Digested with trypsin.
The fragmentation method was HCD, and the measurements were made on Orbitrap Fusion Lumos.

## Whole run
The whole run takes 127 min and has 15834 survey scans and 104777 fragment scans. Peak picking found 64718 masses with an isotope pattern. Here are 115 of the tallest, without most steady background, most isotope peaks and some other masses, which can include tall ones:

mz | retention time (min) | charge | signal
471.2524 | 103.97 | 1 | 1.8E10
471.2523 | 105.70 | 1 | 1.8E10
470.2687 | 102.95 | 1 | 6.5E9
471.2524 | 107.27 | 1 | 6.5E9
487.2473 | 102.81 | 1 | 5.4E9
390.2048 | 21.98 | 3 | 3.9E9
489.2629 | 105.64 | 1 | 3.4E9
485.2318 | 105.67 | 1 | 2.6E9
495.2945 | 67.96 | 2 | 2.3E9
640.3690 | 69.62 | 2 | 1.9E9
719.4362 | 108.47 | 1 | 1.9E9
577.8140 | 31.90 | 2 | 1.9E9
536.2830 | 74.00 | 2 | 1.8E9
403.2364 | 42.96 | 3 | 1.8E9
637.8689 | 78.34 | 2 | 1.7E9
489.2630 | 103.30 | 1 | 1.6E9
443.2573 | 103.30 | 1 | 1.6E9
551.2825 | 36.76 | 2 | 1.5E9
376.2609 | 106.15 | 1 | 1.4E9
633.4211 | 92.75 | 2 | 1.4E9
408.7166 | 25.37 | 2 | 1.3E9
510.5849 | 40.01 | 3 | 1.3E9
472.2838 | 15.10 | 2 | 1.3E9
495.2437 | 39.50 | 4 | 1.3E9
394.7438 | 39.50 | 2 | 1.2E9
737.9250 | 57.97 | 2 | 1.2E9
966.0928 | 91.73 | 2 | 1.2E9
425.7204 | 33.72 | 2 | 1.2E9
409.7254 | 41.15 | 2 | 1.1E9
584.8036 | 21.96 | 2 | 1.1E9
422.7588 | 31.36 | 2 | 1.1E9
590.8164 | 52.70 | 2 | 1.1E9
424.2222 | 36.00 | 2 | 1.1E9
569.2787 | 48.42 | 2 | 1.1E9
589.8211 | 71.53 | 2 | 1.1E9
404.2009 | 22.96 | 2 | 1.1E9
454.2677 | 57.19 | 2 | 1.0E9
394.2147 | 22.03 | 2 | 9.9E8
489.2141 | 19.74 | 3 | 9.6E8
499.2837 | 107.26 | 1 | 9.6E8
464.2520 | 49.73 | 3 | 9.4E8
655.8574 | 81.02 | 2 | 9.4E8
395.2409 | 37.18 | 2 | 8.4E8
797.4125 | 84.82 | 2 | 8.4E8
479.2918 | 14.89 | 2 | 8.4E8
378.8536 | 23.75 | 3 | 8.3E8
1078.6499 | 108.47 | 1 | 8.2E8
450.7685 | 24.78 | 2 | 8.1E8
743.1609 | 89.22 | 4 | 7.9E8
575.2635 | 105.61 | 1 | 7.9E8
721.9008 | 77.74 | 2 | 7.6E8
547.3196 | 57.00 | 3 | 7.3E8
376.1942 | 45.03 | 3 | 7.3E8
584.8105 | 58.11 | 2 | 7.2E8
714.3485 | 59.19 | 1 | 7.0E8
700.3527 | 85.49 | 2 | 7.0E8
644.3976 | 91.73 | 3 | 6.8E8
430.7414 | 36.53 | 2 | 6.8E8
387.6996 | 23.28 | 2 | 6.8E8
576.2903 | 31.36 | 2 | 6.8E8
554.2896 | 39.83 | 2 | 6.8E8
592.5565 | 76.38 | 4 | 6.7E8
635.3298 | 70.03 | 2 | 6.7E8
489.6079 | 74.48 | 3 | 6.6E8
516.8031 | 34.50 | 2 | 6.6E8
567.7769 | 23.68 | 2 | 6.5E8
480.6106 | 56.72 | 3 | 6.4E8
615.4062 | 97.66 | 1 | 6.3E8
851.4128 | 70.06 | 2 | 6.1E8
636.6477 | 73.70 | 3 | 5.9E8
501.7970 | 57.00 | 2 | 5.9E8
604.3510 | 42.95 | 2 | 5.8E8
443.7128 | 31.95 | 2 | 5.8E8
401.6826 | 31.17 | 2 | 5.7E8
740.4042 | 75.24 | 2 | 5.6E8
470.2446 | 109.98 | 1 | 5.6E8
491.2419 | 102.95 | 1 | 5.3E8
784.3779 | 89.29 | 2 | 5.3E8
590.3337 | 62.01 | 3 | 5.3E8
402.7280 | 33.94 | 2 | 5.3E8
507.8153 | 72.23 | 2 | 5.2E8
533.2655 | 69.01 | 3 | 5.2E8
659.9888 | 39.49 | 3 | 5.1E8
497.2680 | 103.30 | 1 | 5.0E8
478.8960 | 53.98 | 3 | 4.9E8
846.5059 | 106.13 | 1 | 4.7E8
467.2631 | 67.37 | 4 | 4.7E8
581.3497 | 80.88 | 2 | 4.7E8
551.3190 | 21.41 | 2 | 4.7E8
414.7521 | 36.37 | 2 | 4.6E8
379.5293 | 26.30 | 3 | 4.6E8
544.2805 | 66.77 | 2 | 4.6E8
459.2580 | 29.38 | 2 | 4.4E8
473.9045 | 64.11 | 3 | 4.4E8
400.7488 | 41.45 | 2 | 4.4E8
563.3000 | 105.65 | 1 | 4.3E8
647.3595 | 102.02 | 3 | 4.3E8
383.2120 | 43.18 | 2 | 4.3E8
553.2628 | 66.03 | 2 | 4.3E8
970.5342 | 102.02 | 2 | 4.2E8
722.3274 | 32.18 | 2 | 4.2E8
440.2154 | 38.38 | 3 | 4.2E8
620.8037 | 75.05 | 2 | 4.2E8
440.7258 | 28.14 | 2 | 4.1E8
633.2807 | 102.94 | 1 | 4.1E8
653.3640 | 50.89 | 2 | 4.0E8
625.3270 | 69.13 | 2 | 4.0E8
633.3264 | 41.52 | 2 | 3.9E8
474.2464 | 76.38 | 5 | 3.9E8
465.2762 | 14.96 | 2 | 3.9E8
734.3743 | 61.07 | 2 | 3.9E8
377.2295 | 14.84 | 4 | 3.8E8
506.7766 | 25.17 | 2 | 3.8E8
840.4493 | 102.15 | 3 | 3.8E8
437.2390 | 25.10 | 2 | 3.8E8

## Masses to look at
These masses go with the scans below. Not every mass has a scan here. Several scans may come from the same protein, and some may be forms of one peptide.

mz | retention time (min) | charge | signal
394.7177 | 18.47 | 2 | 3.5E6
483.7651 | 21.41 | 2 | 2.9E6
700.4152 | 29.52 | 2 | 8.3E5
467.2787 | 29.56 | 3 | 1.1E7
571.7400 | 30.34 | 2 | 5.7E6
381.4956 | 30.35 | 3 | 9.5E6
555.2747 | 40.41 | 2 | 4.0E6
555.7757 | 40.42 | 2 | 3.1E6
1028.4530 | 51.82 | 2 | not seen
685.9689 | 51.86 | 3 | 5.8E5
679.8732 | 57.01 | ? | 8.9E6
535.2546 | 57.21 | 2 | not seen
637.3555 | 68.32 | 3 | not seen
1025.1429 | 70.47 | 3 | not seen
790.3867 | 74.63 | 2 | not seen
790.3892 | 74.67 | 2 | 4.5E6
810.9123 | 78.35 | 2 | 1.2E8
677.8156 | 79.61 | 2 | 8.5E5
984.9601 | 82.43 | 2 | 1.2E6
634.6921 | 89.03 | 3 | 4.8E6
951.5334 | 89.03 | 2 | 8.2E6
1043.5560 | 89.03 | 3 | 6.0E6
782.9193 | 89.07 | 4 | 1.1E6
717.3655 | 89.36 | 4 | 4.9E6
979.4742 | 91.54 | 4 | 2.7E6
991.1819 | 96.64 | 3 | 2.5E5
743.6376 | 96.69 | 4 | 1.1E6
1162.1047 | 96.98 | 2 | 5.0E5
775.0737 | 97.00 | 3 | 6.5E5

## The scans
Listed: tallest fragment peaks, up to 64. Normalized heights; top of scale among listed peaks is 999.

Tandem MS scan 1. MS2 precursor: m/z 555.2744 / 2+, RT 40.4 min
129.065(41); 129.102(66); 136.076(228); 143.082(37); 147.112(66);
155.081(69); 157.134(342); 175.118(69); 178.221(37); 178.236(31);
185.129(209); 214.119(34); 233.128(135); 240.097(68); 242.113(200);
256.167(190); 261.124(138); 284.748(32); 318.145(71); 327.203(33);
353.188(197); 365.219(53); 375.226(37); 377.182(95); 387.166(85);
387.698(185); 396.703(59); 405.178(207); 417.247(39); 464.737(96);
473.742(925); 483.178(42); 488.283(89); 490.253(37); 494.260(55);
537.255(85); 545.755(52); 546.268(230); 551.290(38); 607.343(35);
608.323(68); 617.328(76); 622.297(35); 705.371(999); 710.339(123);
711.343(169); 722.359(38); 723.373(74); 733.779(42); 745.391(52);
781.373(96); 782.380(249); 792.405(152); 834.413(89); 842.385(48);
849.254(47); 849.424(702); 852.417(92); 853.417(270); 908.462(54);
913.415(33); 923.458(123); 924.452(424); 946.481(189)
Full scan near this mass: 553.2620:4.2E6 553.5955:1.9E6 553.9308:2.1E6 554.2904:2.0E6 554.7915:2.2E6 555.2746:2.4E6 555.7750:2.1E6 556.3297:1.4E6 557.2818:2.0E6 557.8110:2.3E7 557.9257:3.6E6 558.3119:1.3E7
Proposed peptides:
1. YPGSPGSFAAR (prob. 99%)
Peak identities:
136.076,Y immonium
143.082,int. AA
155.081,int. PG
175.118,y(1)
233.128,a(2)
242.113,int. PGS
261.124,b(2)
318.145,b(3)
353.188,y(7)^2+
377.182,a(4)
387.166,b(4)-18
387.698,y(8)-18^2+
396.703,y(8)^2+
405.178,b(4)
464.737,y(10)-18^2+
473.742,y(10)^2+
546.268,parent-18^2+
551.290,y(5)
608.323,y(6)
705.371,y(7)
792.405,y(8)
849.424,y(9)
946.481,y(10)

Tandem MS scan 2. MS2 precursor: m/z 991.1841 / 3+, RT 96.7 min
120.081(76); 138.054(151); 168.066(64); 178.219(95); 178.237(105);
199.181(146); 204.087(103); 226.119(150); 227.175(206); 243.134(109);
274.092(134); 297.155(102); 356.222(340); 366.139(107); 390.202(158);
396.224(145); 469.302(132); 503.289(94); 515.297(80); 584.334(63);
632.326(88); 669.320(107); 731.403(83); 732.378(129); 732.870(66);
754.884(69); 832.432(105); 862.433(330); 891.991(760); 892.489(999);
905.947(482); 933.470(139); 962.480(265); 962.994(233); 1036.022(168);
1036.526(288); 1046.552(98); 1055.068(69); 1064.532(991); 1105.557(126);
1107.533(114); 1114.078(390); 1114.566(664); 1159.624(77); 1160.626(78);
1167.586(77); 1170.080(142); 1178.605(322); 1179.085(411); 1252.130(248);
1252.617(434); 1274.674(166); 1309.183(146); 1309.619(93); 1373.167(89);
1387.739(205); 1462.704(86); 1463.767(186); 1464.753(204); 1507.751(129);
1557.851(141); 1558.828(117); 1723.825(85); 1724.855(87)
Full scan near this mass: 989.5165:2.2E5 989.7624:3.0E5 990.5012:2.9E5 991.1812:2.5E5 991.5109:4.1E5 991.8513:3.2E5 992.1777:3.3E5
Proposed peptides:
1. IIELFEVGFLSPATFTVYEYHRPDK (prob. 99%)
Peak identities:
120.081,F immonium
199.181,a(2)
227.175,b(2)
356.222,b(3)
390.202,int. ELF
469.302,b(4)
503.289,int. IELF
515.297,y(4)
862.433,y(14)^2+
905.947,y(15)^2+
962.480,y(16)^2+
1036.022,y(17)^2+
1036.526,y(17)^2+ M+1
1064.532,y(18)^2+
1105.557,y(19)-17^2+
1107.533,y(8)
1114.078,y(19)^2+
1170.080,y(20)-17^2+
1178.605,y(20)^2+
1252.130,y(21)^2+
1373.167,y(23)^2+
1723.825,y(14)

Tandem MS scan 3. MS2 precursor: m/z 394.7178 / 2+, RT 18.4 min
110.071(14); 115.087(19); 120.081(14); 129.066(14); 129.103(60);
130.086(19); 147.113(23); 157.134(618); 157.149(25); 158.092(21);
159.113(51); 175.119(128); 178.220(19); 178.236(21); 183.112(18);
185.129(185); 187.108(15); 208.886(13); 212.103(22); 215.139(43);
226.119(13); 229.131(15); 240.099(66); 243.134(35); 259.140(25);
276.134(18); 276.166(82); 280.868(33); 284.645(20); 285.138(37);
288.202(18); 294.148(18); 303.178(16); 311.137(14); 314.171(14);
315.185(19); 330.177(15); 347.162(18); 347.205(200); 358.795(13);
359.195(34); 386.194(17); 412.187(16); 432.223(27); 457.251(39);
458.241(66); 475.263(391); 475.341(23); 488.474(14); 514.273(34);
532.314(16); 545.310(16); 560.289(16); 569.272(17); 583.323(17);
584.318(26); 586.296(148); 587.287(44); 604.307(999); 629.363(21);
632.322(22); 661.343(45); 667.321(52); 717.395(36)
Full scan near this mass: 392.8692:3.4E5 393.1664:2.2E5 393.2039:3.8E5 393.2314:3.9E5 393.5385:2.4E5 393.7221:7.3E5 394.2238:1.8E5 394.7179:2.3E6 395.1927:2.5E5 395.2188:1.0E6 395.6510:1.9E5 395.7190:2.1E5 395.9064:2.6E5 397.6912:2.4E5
Proposed peptides:
1. ALEQATR (prob. 99%)
Peak identities:
157.134,a(2)
158.092,y(1)-17
175.119,y(1)
185.129,b(2)
215.139,int. LE-28
229.131,y(4)-18^2+
243.134,int. LE
259.140,y(2)-17
276.166,y(2)
294.148,y(5)-17^2+
314.171,b(3)
330.177,y(3)-17
347.205,y(3)
359.195,y(6)^2+
457.251,y(4)-18
458.241,y(4)-17
475.263,y(4)
586.296,y(5)-18
587.287,y(5)-17
604.307,y(5)
717.395,y(6)

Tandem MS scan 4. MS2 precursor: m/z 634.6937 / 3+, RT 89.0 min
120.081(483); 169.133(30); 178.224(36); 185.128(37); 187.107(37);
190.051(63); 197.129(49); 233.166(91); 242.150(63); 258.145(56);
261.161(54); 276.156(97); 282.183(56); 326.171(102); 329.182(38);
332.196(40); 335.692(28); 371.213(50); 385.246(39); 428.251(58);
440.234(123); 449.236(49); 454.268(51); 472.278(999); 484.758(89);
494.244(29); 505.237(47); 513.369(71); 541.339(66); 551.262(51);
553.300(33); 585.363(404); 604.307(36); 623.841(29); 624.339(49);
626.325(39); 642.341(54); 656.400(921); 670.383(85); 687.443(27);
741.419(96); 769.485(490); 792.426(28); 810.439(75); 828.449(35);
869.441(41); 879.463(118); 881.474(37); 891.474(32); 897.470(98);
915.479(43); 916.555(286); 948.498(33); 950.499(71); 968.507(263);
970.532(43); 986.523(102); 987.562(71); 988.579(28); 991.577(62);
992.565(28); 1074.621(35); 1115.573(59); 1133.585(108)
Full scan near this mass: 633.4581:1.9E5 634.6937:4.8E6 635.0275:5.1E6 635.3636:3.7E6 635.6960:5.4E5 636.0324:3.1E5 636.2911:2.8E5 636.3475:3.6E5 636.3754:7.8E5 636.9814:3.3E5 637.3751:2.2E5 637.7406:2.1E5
Proposed peptides:
1. VSIQLEASSAFLAIPVEK (prob. 99%)
Peak identities:
120.081,F immonium
169.133,int. PV-28
185.128,int. LA
187.107,b(2)
197.129,int. PV
233.166,int. FL-28
242.150,int. IQ
258.145,y(2)-18
261.161,int. FL
276.156,y(2)
282.183,b(3)-18
326.171,int. PVE
329.182,int. SIQ
332.196,int. AFL
385.246,y(7)^2+
428.251,b(4)
454.268,y(4)-18
472.278,y(4)
541.339,b(5)
585.363,y(5)
656.400,y(6)
670.383,b(6)
741.419,b(7)
769.485,y(7)
810.439,b(8)-18
828.449,b(8)
897.470,b(9)-18
915.479,b(9)
916.555,y(8)
968.507,b(10)-18
986.523,b(10)
1074.621,y(10)
1115.573,b(11)-18
1133.585,b(11)

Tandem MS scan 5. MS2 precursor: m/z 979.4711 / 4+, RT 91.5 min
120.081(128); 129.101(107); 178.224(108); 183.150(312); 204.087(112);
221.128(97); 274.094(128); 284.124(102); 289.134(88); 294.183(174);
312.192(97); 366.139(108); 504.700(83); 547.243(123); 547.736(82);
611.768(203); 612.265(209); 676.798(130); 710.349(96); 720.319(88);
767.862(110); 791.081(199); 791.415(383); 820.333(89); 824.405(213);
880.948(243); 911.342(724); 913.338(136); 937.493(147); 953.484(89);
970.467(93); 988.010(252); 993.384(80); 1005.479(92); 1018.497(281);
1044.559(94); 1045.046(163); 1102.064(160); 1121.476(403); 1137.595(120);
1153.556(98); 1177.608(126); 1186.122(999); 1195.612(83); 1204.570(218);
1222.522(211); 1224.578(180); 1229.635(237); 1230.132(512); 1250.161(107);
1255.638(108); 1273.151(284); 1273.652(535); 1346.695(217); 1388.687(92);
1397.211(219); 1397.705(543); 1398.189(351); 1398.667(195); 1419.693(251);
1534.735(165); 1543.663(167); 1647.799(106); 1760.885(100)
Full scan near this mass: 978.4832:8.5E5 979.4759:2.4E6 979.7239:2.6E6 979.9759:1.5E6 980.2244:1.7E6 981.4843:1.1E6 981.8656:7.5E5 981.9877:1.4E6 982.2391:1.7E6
Proposed peptides:
1. KC(cam)PDYSC(cam)PITFSSPADITILLDGSASVGSHNFDITK selected as M+1 (prob. 99%)
Peak identities:
120.081,F immonium
129.101,y(1)-18
284.124,int. PAD
289.134,b(2)
294.183,int. PIT-18
312.192,int. PIT
504.700,b(8)^2+
611.768,b(10)^2+
612.265,b(10)^2+ M+1
676.798,b(11)-17^2+
710.349,y(14)^2+
767.862,y(15)^2+
791.081,y(23)^3+
791.415,y(23)^3+ M+1
824.405,y(16)^2+
880.948,y(17)^2+
911.342,b(7)
937.493,y(18)^2+
988.010,y(19)^2+
1018.497,y(9)
1044.559,y(20)^2+
1102.064,y(21)^2+
1121.476,b(9)
1137.595,y(22)^2+
1177.608,y(23)-17^2+
1186.122,y(23)^2+
1222.522,b(10)
1229.635,y(24)^2+
1230.132,y(24)^2+ M+1
1273.151,y(25)^2+
1273.652,y(25)^2+ M+1
1346.695,y(26)^2+
1388.687,y(27)-17^2+
1397.211,y(27)^2+
1397.705,y(27)^2+ M+1
1419.693,y(14)
1534.735,y(15)
1543.663,b(13)
1647.799,y(16)
1760.885,y(17)

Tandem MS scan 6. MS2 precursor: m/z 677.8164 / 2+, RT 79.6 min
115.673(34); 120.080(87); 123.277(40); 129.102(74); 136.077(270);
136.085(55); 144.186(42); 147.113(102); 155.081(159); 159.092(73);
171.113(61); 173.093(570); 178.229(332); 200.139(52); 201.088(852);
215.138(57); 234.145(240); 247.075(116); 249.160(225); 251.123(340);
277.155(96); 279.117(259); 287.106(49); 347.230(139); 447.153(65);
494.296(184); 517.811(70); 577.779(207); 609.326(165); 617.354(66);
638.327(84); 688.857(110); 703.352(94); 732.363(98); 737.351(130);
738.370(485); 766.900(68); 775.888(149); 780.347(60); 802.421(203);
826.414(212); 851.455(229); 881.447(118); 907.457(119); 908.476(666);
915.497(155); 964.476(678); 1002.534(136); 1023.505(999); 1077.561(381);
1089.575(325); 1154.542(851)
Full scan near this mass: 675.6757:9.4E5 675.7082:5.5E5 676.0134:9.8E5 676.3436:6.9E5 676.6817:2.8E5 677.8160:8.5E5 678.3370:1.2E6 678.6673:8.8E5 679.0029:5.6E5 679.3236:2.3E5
Proposed peptides:
1. AEMDGLEDFLSK (prob. 99%)
Peak identities:
120.080,F immonium
129.102,y(1)-18
147.113,y(1)
171.113,int. GL
173.093,a(2)
201.088,b(2)
234.145,y(2)
247.075,int. MD
347.230,y(3)
447.153,b(4)
494.296,y(4)
577.779,y(10)^2+
609.326,y(5)
738.370,y(6)
851.455,y(7)
908.476,y(8)
1023.505,y(9)
1154.542,y(10)

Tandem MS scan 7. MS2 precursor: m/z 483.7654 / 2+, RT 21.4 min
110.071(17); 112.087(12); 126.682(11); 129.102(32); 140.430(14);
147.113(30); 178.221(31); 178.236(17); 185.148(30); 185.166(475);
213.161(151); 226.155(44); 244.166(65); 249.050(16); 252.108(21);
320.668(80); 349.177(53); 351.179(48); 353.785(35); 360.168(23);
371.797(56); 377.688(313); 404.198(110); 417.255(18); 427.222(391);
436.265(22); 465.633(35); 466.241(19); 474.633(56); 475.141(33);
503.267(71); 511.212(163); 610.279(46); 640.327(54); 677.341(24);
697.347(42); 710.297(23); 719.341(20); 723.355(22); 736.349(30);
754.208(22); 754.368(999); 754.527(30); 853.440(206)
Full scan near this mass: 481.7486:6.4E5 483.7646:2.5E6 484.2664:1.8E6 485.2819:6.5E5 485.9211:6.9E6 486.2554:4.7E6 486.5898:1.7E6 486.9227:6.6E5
Proposed peptides:
1. IVGGHVC(cam)PK (prob. 99%)
Peak identities:
110.071,H immonium
129.102,y(1)-18
147.113,y(1)
185.166,a(2)
213.161,b(2)
226.155,y(2)-18
244.166,y(2)
252.108,int. GGH
320.668,y(5)^2+
349.177,y(6)^2+
351.179,int. VGGH
377.688,y(7)^2+
404.198,y(3)
427.222,y(8)^2+
503.267,y(4)
640.327,y(5)
697.347,y(6)
754.368,y(7)
853.440,y(8)

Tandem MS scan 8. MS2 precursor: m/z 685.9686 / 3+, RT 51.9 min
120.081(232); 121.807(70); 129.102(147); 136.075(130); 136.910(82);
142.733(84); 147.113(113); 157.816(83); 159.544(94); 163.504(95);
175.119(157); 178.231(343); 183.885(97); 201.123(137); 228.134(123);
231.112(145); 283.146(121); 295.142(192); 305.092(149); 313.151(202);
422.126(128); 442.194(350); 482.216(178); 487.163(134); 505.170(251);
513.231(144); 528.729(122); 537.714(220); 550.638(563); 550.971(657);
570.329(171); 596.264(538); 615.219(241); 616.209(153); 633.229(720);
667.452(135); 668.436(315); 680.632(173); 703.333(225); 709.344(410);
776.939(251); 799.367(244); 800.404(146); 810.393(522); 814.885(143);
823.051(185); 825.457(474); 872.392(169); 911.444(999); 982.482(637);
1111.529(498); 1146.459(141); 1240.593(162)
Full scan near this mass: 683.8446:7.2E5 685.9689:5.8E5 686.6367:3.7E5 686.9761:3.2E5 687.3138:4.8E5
Proposed peptides:
1. C(cam)GSEAQPSQEATTLNC(cam)FR (prob. 99%)
Peak identities:
120.081,F immonium
175.119,y(1)
228.134,int. LN
295.142,int. QPS-18
305.092,b(3)
313.151,int. QPS
442.194,int. PSQE
482.216,y(3)
487.163,b(5)-18
505.170,b(5)
513.231,int. PSQEA
596.264,y(4)
615.219,b(6)-18
616.209,b(6)-17
633.229,b(6)
703.333,y(12)-18^2+
709.344,y(5)
810.393,y(6)
911.444,y(7)
982.482,y(8)
1111.529,y(9)

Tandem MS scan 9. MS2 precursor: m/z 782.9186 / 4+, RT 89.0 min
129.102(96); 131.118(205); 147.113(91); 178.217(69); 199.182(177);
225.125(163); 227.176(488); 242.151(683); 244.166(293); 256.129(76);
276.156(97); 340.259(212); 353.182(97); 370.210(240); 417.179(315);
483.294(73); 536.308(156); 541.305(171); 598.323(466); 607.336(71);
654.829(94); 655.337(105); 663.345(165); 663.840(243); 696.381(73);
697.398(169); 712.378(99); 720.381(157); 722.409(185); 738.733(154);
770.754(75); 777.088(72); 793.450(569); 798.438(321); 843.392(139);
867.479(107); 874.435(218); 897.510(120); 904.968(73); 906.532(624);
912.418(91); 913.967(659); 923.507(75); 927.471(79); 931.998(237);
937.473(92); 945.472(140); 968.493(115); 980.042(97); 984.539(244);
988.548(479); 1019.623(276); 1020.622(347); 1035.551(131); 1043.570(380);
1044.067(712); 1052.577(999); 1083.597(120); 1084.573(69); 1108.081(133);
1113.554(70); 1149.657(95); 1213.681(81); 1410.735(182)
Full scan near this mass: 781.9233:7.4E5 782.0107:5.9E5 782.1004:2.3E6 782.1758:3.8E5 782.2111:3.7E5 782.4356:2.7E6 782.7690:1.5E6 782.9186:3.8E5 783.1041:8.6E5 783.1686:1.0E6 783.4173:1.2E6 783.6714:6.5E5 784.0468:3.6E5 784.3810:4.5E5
Proposed peptides:
1. LLLPGTYTVTATAPGFDPETVSVTVGPAEPK (prob. 90%)
Peak identities:
129.102,y(1)-18
147.113,y(1)
199.182,a(2)
227.176,b(2)
244.166,y(2)
256.129,int. PGT
340.259,b(3)
417.179,int. PGFD
541.305,y(5)
598.323,y(6)
697.398,y(7)
798.438,y(8)
897.510,y(9)
904.968,y(18)-18^2+
913.967,y(18)^2+
984.539,y(10)
1083.597,y(11)
1213.681,b(12)-18
1410.735,y(14)

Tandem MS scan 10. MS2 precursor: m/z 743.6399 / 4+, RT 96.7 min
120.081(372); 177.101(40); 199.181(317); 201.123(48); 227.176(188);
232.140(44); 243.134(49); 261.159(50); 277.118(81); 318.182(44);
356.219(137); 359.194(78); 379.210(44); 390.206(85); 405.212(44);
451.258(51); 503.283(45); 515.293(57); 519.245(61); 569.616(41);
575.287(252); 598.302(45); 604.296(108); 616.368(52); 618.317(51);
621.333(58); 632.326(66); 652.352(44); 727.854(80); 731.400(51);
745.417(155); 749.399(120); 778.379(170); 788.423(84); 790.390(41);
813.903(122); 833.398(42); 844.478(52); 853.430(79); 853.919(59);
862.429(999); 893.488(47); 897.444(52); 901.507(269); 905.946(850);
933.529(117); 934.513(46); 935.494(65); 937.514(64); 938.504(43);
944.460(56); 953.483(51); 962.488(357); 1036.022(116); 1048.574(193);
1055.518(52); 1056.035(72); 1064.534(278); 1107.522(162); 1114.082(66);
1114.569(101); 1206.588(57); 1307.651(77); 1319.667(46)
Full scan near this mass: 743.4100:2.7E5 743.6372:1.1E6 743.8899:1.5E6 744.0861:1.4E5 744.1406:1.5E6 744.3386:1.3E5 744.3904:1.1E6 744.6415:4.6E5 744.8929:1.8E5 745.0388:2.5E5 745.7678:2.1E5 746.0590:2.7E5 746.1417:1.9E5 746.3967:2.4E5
The same neutral mass as scan 2, in a different charge state and at about the same time. Shared peaks include that scan's y(4), y(8), y(14)^2+, y(15)^2+, y(16)^2+, y(17)^2+, y(18)^2+ and y(19)^2+.
Proposed peptides:
1. IIELFEVGFLSPATFTVYEYHRPDK (prob. 99%)
Peak identities:
120.081,F immonium
199.181,a(2)
201.123,int. LS
227.176,b(2)
243.134,int. IE
261.159,int. LF
277.118,int. FE
318.182,int. GFL
356.219,b(3)
359.194,y(3)
390.206,int. ELF
405.212,int. GFLS
515.293,y(4)
519.245,int. ELFE
575.287,y(14)^3+
604.296,y(15)^3+
616.368,b(5)
652.352,y(5)
727.854,y(11)^2+
745.417,b(6)
778.379,y(12)^2+
813.903,y(13)^2+
844.478,b(7)
853.430,y(14)-18^2+
853.919,y(14)-17^2+
862.429,y(14)^2+
897.444,y(15)-17^2+
901.507,b(8)
905.946,y(15)^2+
944.460,y(7)
953.483,y(24)^3+
962.488,y(16)^2+
1036.022,y(17)^2+
1048.574,b(9)
1055.518,y(18)-18^2+
1056.035,y(18)-17^2+
1064.534,y(18)^2+
1107.522,y(8)
1114.082,y(19)^2+
1206.588,y(9)
1307.651,y(10)

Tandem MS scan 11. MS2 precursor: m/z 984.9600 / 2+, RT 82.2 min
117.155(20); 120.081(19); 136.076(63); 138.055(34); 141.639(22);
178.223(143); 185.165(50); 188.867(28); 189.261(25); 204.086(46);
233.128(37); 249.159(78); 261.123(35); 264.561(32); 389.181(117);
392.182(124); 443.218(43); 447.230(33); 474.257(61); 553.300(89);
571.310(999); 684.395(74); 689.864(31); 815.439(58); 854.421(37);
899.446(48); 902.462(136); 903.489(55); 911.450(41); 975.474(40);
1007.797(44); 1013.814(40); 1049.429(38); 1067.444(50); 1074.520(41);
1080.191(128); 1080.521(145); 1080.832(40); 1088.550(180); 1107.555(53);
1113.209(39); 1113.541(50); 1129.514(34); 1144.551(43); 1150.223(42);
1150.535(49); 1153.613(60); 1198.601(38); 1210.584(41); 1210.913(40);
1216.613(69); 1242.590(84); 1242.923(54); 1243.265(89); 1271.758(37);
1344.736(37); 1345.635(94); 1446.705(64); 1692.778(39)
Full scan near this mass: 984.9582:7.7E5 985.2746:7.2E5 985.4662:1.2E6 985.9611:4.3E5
Proposed peptides:
1. YLDMTEQWSMLPPETK (prob. 99%)
Peak identities:
136.076,Y immonium
249.159,a(2)
392.182,b(3)
443.218,y(8)-17^2+
474.257,y(4)
553.300,y(5)-18
571.310,y(5)
684.395,y(6)
815.439,y(7)
902.462,y(8)
1049.429,b(8)-18
1067.444,b(8)
1088.550,y(9)
1198.601,y(10)-18
1216.613,y(10)
1345.635,y(11)
1446.705,y(12)
1692.778,y(14)

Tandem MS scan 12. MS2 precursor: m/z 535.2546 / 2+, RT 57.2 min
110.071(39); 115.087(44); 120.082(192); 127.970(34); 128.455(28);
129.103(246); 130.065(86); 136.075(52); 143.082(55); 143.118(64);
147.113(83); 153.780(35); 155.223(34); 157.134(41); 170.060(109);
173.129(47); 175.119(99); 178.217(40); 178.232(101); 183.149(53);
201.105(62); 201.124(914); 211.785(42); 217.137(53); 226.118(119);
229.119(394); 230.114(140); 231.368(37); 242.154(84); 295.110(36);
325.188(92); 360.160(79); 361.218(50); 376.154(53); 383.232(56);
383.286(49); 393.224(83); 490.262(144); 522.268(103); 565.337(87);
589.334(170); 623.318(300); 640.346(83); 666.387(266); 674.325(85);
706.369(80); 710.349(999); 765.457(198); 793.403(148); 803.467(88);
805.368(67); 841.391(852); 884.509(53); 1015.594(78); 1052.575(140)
Proposed peptides:
1. DLMSTEAFR (prob. 99%)
Peak identities:
120.082,F immonium
175.119,y(1)
201.124,a(2)
229.119,b(2)
360.160,b(3)
393.224,y(3)
522.268,y(4)
623.318,y(5)
710.349,y(6)
841.391,y(7)

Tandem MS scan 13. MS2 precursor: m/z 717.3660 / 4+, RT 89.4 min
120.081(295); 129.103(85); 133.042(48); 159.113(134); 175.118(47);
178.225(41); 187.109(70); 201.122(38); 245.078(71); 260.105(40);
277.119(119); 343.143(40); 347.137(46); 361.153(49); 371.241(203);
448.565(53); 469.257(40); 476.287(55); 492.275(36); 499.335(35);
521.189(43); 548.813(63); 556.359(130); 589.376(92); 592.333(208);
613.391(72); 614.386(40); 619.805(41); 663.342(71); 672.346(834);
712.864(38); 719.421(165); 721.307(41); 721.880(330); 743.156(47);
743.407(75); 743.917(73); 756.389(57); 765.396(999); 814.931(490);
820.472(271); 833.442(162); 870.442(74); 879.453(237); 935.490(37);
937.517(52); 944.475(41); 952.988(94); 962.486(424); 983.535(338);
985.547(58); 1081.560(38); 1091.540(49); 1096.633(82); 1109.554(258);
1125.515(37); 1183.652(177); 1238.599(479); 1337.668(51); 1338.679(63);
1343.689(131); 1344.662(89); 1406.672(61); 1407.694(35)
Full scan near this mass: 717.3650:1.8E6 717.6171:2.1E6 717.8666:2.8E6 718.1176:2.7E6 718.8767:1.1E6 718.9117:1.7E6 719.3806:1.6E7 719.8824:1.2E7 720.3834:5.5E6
Proposed peptides:
1. KISFLEDEFEVSVC(cam)SLYTYGKPVR (prob. 99%)
Peak identities:
120.081,F immonium
133.042,C(cam) immonium
159.113,int. VS-28
175.118,y(1)
187.109,int. VS
245.078,int. ED
260.105,int. VC(cam)
277.119,int. EF
343.143,int. C(cam)SL-18
347.137,int. SVC(cam)
361.153,int. C(cam)SL
371.241,y(3)
448.565,y(11)^3+
476.287,b(4)
492.275,y(8)^2+
499.335,y(4)
521.189,int. EDEF
548.813,y(9)^2+
556.359,y(5)
589.376,b(5)
592.333,y(10)^2+
619.805,b(10)^2+
663.342,y(11)-18^2+
672.346,y(11)^2+
719.421,y(6)
721.880,y(12)^2+
756.389,y(13)-18^2+
765.396,y(13)^2+
814.931,y(14)^2+
820.472,y(7)
833.442,b(7)
870.442,y(15)-18^2+
879.453,y(15)^2+
944.475,b(8)-18
952.988,y(16)^2+
962.486,b(8)
983.535,y(8)
1081.560,a(9)
1091.540,b(9)-18
1109.554,b(9)
1183.652,y(10)
1238.599,b(10)
1337.668,b(11)
1338.679,b(11) M+1
1343.689,y(11)

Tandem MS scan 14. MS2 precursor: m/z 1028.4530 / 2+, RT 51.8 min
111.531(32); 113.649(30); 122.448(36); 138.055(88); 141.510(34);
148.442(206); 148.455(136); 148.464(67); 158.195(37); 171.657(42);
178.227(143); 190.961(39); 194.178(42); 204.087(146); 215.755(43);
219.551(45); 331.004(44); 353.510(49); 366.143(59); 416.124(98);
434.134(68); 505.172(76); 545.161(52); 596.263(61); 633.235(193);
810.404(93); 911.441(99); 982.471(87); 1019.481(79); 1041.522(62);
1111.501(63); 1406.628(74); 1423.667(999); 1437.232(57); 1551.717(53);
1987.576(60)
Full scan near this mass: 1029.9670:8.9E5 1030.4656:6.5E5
Same neutral mass as scan 8, in a different charge state and at about the same time. The peaks in common include that scan's b(5), b(6), y(4), y(6), y(7) and y(8).
Proposed peptides:
1. C(cam)GSEAQPSQEATTLNC(cam)FR (prob. 90%)
Peak identities:
416.124,b(4)-18
434.134,b(4)
505.172,b(5)
596.263,y(4)
633.235,b(6)
810.404,y(6)
911.441,y(7)
982.471,y(8)
1406.628,y(12)-17
1423.667,y(12)
1551.717,y(13)

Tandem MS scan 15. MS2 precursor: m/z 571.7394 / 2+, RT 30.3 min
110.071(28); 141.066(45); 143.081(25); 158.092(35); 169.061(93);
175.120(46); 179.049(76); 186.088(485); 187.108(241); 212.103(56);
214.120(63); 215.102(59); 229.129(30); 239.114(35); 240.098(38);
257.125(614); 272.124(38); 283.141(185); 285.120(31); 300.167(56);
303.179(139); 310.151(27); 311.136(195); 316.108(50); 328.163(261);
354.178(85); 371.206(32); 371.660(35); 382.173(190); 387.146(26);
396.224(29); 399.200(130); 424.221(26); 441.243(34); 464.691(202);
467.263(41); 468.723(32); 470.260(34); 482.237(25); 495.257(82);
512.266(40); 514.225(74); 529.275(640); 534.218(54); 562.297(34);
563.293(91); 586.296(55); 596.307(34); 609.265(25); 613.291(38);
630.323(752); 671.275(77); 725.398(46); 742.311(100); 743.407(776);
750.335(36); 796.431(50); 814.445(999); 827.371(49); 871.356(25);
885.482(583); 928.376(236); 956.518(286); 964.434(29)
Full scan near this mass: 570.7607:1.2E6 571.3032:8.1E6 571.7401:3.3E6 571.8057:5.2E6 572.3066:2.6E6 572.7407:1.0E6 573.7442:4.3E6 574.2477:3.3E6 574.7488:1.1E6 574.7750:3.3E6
Proposed peptides:
1. DVGEAHFAHC(cam) (prob. 99%)
Peak identities:
110.071,H immonium
179.049,y(1)
187.108,a(2)
215.102,b(2)
272.124,b(3)
316.108,y(2)
371.660,y(6)^2+
387.146,y(3)
464.691,y(8)^2+
514.225,y(9)^2+
534.218,y(4)
609.265,b(6)
671.275,y(5)
742.311,y(6)
827.371,b(8)
871.356,y(7)
928.376,y(8)
964.434,b(9)
Likely also present: ANAAALTPEQR, charge 2, m/z 571.30; its peaks: y(1) 175.120, b(2) 186.088, b(3) 257.125, y(2) 303.179, b(4) 328.163, b(5) 399.200, y(4) 529.275, y(5) 630.323, y(6) 743.407, y(7) 814.445, y(8) 885.482, y(9) 956.518

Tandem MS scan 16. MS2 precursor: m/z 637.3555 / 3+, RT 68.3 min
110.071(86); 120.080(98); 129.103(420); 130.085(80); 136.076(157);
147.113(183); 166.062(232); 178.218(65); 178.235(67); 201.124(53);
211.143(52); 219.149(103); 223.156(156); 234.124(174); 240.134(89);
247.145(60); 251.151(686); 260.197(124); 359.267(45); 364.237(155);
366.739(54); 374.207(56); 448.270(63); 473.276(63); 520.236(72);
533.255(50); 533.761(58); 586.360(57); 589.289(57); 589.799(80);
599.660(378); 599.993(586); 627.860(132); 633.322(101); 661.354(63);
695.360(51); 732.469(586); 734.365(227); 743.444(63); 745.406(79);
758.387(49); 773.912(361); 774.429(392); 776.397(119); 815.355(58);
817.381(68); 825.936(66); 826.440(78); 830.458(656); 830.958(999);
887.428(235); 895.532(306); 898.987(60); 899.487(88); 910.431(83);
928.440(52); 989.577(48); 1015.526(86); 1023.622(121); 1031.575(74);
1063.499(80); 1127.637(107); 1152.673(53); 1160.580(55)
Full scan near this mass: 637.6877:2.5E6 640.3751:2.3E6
Proposed peptides:
1. IHIGSSYEKYPLYVLK (prob. 99%)
Peak identities:
110.071,H immonium
129.103,y(1)-18
130.085,y(1)-17
136.076,Y immonium
147.113,y(1)
211.143,int. PL
223.156,a(2)
251.151,b(2)
260.197,y(2)
359.267,y(3)
364.237,b(3)
366.739,y(6)^2+
374.207,int. YPL
448.270,y(7)^2+
473.276,int. PLYV
586.360,int. PLYVL
589.799,b(10)^2+
599.660,y(15)^3+
599.993,y(15)^3+ M+1
732.469,y(6)
745.406,y(12)^2+
758.387,b(7)
773.912,y(13)^2+
776.397,b(13)^2+
825.936,b(14)^2+
826.440,b(14)^2+ M+1
830.458,y(14)^2+
830.958,y(14)^2+ M+1
887.428,b(8)
895.532,y(7)
898.987,y(15)^2+
899.487,y(15)^2+ M+1
1015.526,b(9)
1023.622,y(8)
1152.673,y(9)
1160.580,b(10)-18

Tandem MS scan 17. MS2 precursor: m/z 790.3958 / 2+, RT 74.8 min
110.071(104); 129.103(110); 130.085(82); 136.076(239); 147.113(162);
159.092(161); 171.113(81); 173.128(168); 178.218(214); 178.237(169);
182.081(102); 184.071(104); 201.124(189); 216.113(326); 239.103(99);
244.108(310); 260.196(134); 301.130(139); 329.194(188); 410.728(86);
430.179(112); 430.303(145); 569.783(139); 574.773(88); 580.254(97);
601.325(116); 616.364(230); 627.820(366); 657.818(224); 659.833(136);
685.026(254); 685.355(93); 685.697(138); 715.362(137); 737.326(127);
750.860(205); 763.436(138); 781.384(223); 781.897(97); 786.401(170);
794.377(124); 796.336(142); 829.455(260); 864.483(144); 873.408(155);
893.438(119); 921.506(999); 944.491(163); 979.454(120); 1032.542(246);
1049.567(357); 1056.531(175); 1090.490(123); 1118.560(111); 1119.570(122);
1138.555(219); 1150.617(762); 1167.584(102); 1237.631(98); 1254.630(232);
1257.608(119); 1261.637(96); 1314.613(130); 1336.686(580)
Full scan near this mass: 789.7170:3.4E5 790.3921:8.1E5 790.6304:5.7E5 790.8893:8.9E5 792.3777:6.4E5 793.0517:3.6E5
Proposed peptides:
1. GWGETQGTFGEGLLK (prob. 99%)
Peak identities:
129.103,y(1)-18
130.085,y(1)-17
147.113,y(1)
159.092,W immonium
171.113,int. GL
216.113,a(2)
244.108,b(2)
260.196,y(2)
301.130,b(3)
430.179,b(4)
430.303,y(4)
616.364,y(6)
659.833,y(13)-18^2+
763.436,y(7)
781.384,parent-18^2+
864.483,y(8)
921.506,y(9)
1032.542,y(10)-17
1049.567,y(10)
1150.617,y(11)
1261.637,y(12)-18
1336.686,y(13)

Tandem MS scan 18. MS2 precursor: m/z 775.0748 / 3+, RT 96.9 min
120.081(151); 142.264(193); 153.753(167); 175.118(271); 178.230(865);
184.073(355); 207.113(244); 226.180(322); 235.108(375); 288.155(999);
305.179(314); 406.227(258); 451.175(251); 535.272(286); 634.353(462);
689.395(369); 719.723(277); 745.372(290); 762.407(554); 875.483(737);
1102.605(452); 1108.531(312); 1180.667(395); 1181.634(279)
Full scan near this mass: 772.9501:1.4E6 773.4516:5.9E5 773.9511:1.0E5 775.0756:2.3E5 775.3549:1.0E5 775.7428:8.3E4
Proposed peptides:
1. SFLESLTVNTENLLQVETTGK (prob. 90%)
Peak identities:
120.081,F immonium
207.113,a(2)
235.108,b(2)
288.155,y(3)-17
305.179,y(3)
406.227,y(4)
535.272,y(5)
634.353,y(6)
745.372,y(7)-17
762.407,y(7)
875.483,y(8)
1102.605,y(10)

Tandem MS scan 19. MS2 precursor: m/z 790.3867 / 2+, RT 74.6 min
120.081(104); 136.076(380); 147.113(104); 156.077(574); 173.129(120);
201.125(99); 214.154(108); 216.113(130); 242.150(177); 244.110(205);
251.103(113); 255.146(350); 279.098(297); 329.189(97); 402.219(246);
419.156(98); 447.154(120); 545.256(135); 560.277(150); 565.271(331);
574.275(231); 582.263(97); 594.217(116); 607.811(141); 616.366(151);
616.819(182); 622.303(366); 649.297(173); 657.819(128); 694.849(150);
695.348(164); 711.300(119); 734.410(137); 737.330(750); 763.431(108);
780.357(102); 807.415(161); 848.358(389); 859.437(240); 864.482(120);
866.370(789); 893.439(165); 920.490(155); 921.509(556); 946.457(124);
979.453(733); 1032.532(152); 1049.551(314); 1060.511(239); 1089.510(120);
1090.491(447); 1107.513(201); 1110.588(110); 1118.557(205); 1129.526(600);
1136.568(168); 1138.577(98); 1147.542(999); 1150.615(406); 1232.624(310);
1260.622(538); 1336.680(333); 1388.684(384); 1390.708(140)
The same precursor as scan 17 and at about the same time. Shared peaks include that scan's y(1), y(6), y(7), y(8), y(9), y(10), y(11) and y(13).
Proposed peptides:
1. GWGETQGTFGEGLLK (prob. 90%)
Peak identities:
120.081,F immonium
147.113,y(1)
216.113,a(2)
244.110,b(2)
616.366,y(6)
763.431,y(7)
864.482,y(8)
921.509,y(9)
1032.532,y(10)-17
1049.551,y(10)
1150.615,y(11)
1336.680,y(13)

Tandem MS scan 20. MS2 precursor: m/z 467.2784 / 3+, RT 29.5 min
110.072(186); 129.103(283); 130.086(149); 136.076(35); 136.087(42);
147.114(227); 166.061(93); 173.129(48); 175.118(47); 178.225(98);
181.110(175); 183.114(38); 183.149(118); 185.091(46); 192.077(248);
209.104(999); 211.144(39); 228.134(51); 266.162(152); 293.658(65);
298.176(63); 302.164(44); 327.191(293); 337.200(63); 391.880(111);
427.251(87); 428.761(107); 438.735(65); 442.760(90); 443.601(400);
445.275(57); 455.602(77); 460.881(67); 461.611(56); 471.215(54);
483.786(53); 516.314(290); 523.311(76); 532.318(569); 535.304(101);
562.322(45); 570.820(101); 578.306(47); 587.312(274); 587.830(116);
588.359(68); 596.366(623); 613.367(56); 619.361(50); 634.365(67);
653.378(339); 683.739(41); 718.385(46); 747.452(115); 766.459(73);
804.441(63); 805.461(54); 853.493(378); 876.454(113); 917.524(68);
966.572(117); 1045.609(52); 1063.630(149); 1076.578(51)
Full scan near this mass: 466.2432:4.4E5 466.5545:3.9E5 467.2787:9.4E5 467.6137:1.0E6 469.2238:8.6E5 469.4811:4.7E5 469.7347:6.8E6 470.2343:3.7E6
Proposed peptides:
1. AHKPLSIHAQGIK (prob. 99%)
Peak identities:
110.072,H immonium
129.103,y(1)-18
130.086,y(1)-17
147.114,y(1)
181.110,a(2)
183.149,int. PL-28
209.104,b(2)
211.144,int. PL
266.162,int. HK
298.176,int. PLS
327.191,y(6)^2+
337.200,b(3)
427.251,y(8)^2+
442.760,b(8)^2+
443.601,y(12)^3+
445.275,y(4)
483.786,y(9)^2+
516.314,y(5)
523.311,y(10)-18^2+
532.318,y(10)^2+
570.820,b(11)^2+
596.366,y(11)^2+
619.361,int. PLSIHA
634.365,b(6)
653.378,y(6)
747.452,b(7)
766.459,y(7)
853.493,y(8)
966.572,y(9)
1045.609,y(10)-18
1063.630,y(10)

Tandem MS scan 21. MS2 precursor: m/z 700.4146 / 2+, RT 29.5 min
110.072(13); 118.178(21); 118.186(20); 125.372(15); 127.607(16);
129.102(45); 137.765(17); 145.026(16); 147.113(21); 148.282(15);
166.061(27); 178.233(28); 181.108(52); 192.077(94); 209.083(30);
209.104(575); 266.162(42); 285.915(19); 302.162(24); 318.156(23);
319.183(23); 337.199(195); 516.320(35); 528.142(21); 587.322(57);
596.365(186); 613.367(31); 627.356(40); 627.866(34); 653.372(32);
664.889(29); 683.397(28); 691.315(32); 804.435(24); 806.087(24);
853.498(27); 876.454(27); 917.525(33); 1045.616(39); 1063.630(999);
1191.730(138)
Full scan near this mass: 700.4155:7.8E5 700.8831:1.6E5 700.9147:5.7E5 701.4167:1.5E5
Same neutral mass as scan 20, in a different charge state and at about the same time. Shared peaks include scan 20's b(2), b(3), y(1), y(5), y(6), y(8), y(10) and y(11)^2+.
Proposed peptides:
1. AHKPLSIHAQGIK (prob. 99%)
Peak identities:
110.072,H immonium
129.102,y(1)-18
147.113,y(1)
181.108,a(2)
209.104,b(2)
266.162,int. HK
319.183,b(3)-18
337.199,b(3)
516.320,y(5)
596.365,y(11)^2+
627.356,b(12)^2+
653.372,y(6)
664.889,y(12)^2+
853.498,y(8)
1045.616,y(10)-18
1063.630,y(10)
1191.730,y(11)

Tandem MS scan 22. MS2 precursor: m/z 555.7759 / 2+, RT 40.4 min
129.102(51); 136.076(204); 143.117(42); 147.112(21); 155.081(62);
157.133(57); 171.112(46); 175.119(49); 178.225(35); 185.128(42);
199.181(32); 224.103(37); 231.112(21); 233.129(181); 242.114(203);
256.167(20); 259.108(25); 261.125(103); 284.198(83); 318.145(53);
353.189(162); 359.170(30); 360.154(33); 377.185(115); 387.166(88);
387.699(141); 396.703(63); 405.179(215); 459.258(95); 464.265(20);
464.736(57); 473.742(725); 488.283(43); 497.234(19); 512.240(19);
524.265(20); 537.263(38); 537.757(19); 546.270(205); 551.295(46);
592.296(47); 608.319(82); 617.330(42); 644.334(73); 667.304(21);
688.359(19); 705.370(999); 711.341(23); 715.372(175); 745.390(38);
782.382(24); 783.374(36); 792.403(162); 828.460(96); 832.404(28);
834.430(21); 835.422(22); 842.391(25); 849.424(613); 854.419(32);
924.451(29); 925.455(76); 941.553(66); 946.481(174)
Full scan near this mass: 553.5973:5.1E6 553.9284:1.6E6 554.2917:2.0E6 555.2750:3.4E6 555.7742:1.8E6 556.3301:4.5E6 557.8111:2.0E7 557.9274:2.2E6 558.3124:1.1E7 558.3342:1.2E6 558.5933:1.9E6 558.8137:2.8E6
Proposed peptides:
1. YPGSPGSFAAR selected as M+1 (prob. 99%)
Peak identities:
136.076,Y immonium
155.081,int. PG
175.119,y(1)
224.103,int. PGS-18
233.129,a(2)
242.114,int. PGS
261.125,b(2)
318.145,b(3)
353.189,y(7)^2+
377.185,a(4)
387.166,b(4)-18
387.699,y(8)-18^2+
396.703,y(8)^2+
405.179,b(4)
464.265,y(4)
464.736,y(10)-18^2+
473.742,y(10)^2+
546.270,parent-18^2+
551.295,y(5)
608.319,y(6)
705.370,y(7)
792.403,y(8)
832.404,y(9)-17
849.424,y(9)
946.481,y(10)

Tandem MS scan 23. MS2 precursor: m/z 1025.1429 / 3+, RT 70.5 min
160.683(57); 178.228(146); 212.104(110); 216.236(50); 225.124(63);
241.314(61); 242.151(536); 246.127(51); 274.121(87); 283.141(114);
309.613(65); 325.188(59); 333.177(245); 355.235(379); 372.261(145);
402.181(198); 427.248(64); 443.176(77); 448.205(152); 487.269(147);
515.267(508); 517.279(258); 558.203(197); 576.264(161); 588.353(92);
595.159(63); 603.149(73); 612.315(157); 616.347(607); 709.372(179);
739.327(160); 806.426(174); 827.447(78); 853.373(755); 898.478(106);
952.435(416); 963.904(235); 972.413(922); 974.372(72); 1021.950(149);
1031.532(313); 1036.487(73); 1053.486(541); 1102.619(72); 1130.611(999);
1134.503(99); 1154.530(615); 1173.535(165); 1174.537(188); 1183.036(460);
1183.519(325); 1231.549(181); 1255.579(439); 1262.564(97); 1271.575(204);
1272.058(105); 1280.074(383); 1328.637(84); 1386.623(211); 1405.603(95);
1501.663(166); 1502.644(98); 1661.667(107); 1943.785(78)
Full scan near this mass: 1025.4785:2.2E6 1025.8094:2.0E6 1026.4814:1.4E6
Proposed peptides:
1. IQLC(cam)PPPPQVPNAC(cam)DMTTTVNYQDGEK (prob. 99%)
Peak identities:
212.104,int. PN
225.124,b(2)-17
242.151,b(2)
246.127,int. LC(cam)-28
274.121,int. LC(cam)
283.141,int. PNA
325.188,int. PQV
333.177,y(3)
355.235,b(3)
402.181,int. QLC(cam)
448.205,y(4)
487.269,a(4)
515.267,b(4)
517.279,int. PPPPQ
558.203,int. PNAC(cam)D
576.264,y(5)
612.315,b(5)
616.347,int. PPPPQV
709.372,b(6)
739.327,y(6)
806.426,b(7)
853.373,y(7)
952.435,y(8)
963.904,y(17)-17^2+
972.413,y(17)^2+
1021.950,y(18)^2+
1031.532,b(9)
1053.486,y(9)
1130.611,b(10)
1134.503,y(20)^2+
1154.530,y(10)
1183.036,y(21)^2+
1231.549,y(22)^2+
1255.579,y(11)
1271.575,y(23)-17^2+
1280.074,y(23)^2+
1386.623,y(12)
1501.663,y(13)
1661.667,y(14)
1943.785,y(17)

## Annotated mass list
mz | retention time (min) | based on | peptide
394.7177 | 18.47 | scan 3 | ALEQATR
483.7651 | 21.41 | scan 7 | IVGGHVC(cam)PK
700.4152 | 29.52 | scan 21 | AHKPLSIHAQGIK
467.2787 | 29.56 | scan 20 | AHKPLSIHAQGIK
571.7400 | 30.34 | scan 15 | DVGEAHFAHC(cam)
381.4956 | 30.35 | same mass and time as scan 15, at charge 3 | DVGEAHFAHC(cam)
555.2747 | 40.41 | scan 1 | YPGSPGSFAAR
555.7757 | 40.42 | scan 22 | YPGSPGSFAAR selected as M+1
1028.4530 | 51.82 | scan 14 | C(cam)GSEAQPSQEATTLNC(cam)FR
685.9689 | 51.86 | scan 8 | C(cam)GSEAQPSQEATTLNC(cam)FR
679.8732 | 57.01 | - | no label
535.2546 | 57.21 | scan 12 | DLMSTEAFR
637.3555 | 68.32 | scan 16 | IHIGSSYEKYPLYVLK
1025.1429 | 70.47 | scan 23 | IQLC(cam)PPPPQVPNAC(cam)DMTTTVNYQDGEK
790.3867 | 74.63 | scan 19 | GWGETQGTFGEGLLK
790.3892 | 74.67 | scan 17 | GWGETQGTFGEGLLK
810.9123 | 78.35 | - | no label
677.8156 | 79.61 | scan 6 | AEMDGLEDFLSK
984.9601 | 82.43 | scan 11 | YLDMTEQWSMLPPETK
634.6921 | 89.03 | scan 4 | VSIQLEASSAFLAIPVEK
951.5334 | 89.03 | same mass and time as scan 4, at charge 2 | VSIQLEASSAFLAIPVEK
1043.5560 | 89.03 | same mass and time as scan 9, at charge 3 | LLLPGTYTVTATAPGFDPETVSVTVGPAEPK
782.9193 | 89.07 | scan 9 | LLLPGTYTVTATAPGFDPETVSVTVGPAEPK
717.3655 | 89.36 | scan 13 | KISFLEDEFEVSVC(cam)SLYTYGKPVR
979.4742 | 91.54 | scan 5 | KC(cam)PDYSC(cam)PITFSSPADITILLDGSASVGSHNFDITK selected as M+1
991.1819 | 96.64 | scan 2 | IIELFEVGFLSPATFTVYEYHRPDK
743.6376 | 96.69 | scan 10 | IIELFEVGFLSPATFTVYEYHRPDK
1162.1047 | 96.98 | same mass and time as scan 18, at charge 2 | SFLESLTVNTENLLQVETTGK
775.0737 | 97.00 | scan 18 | SFLESLTVNTENLLQVETTGK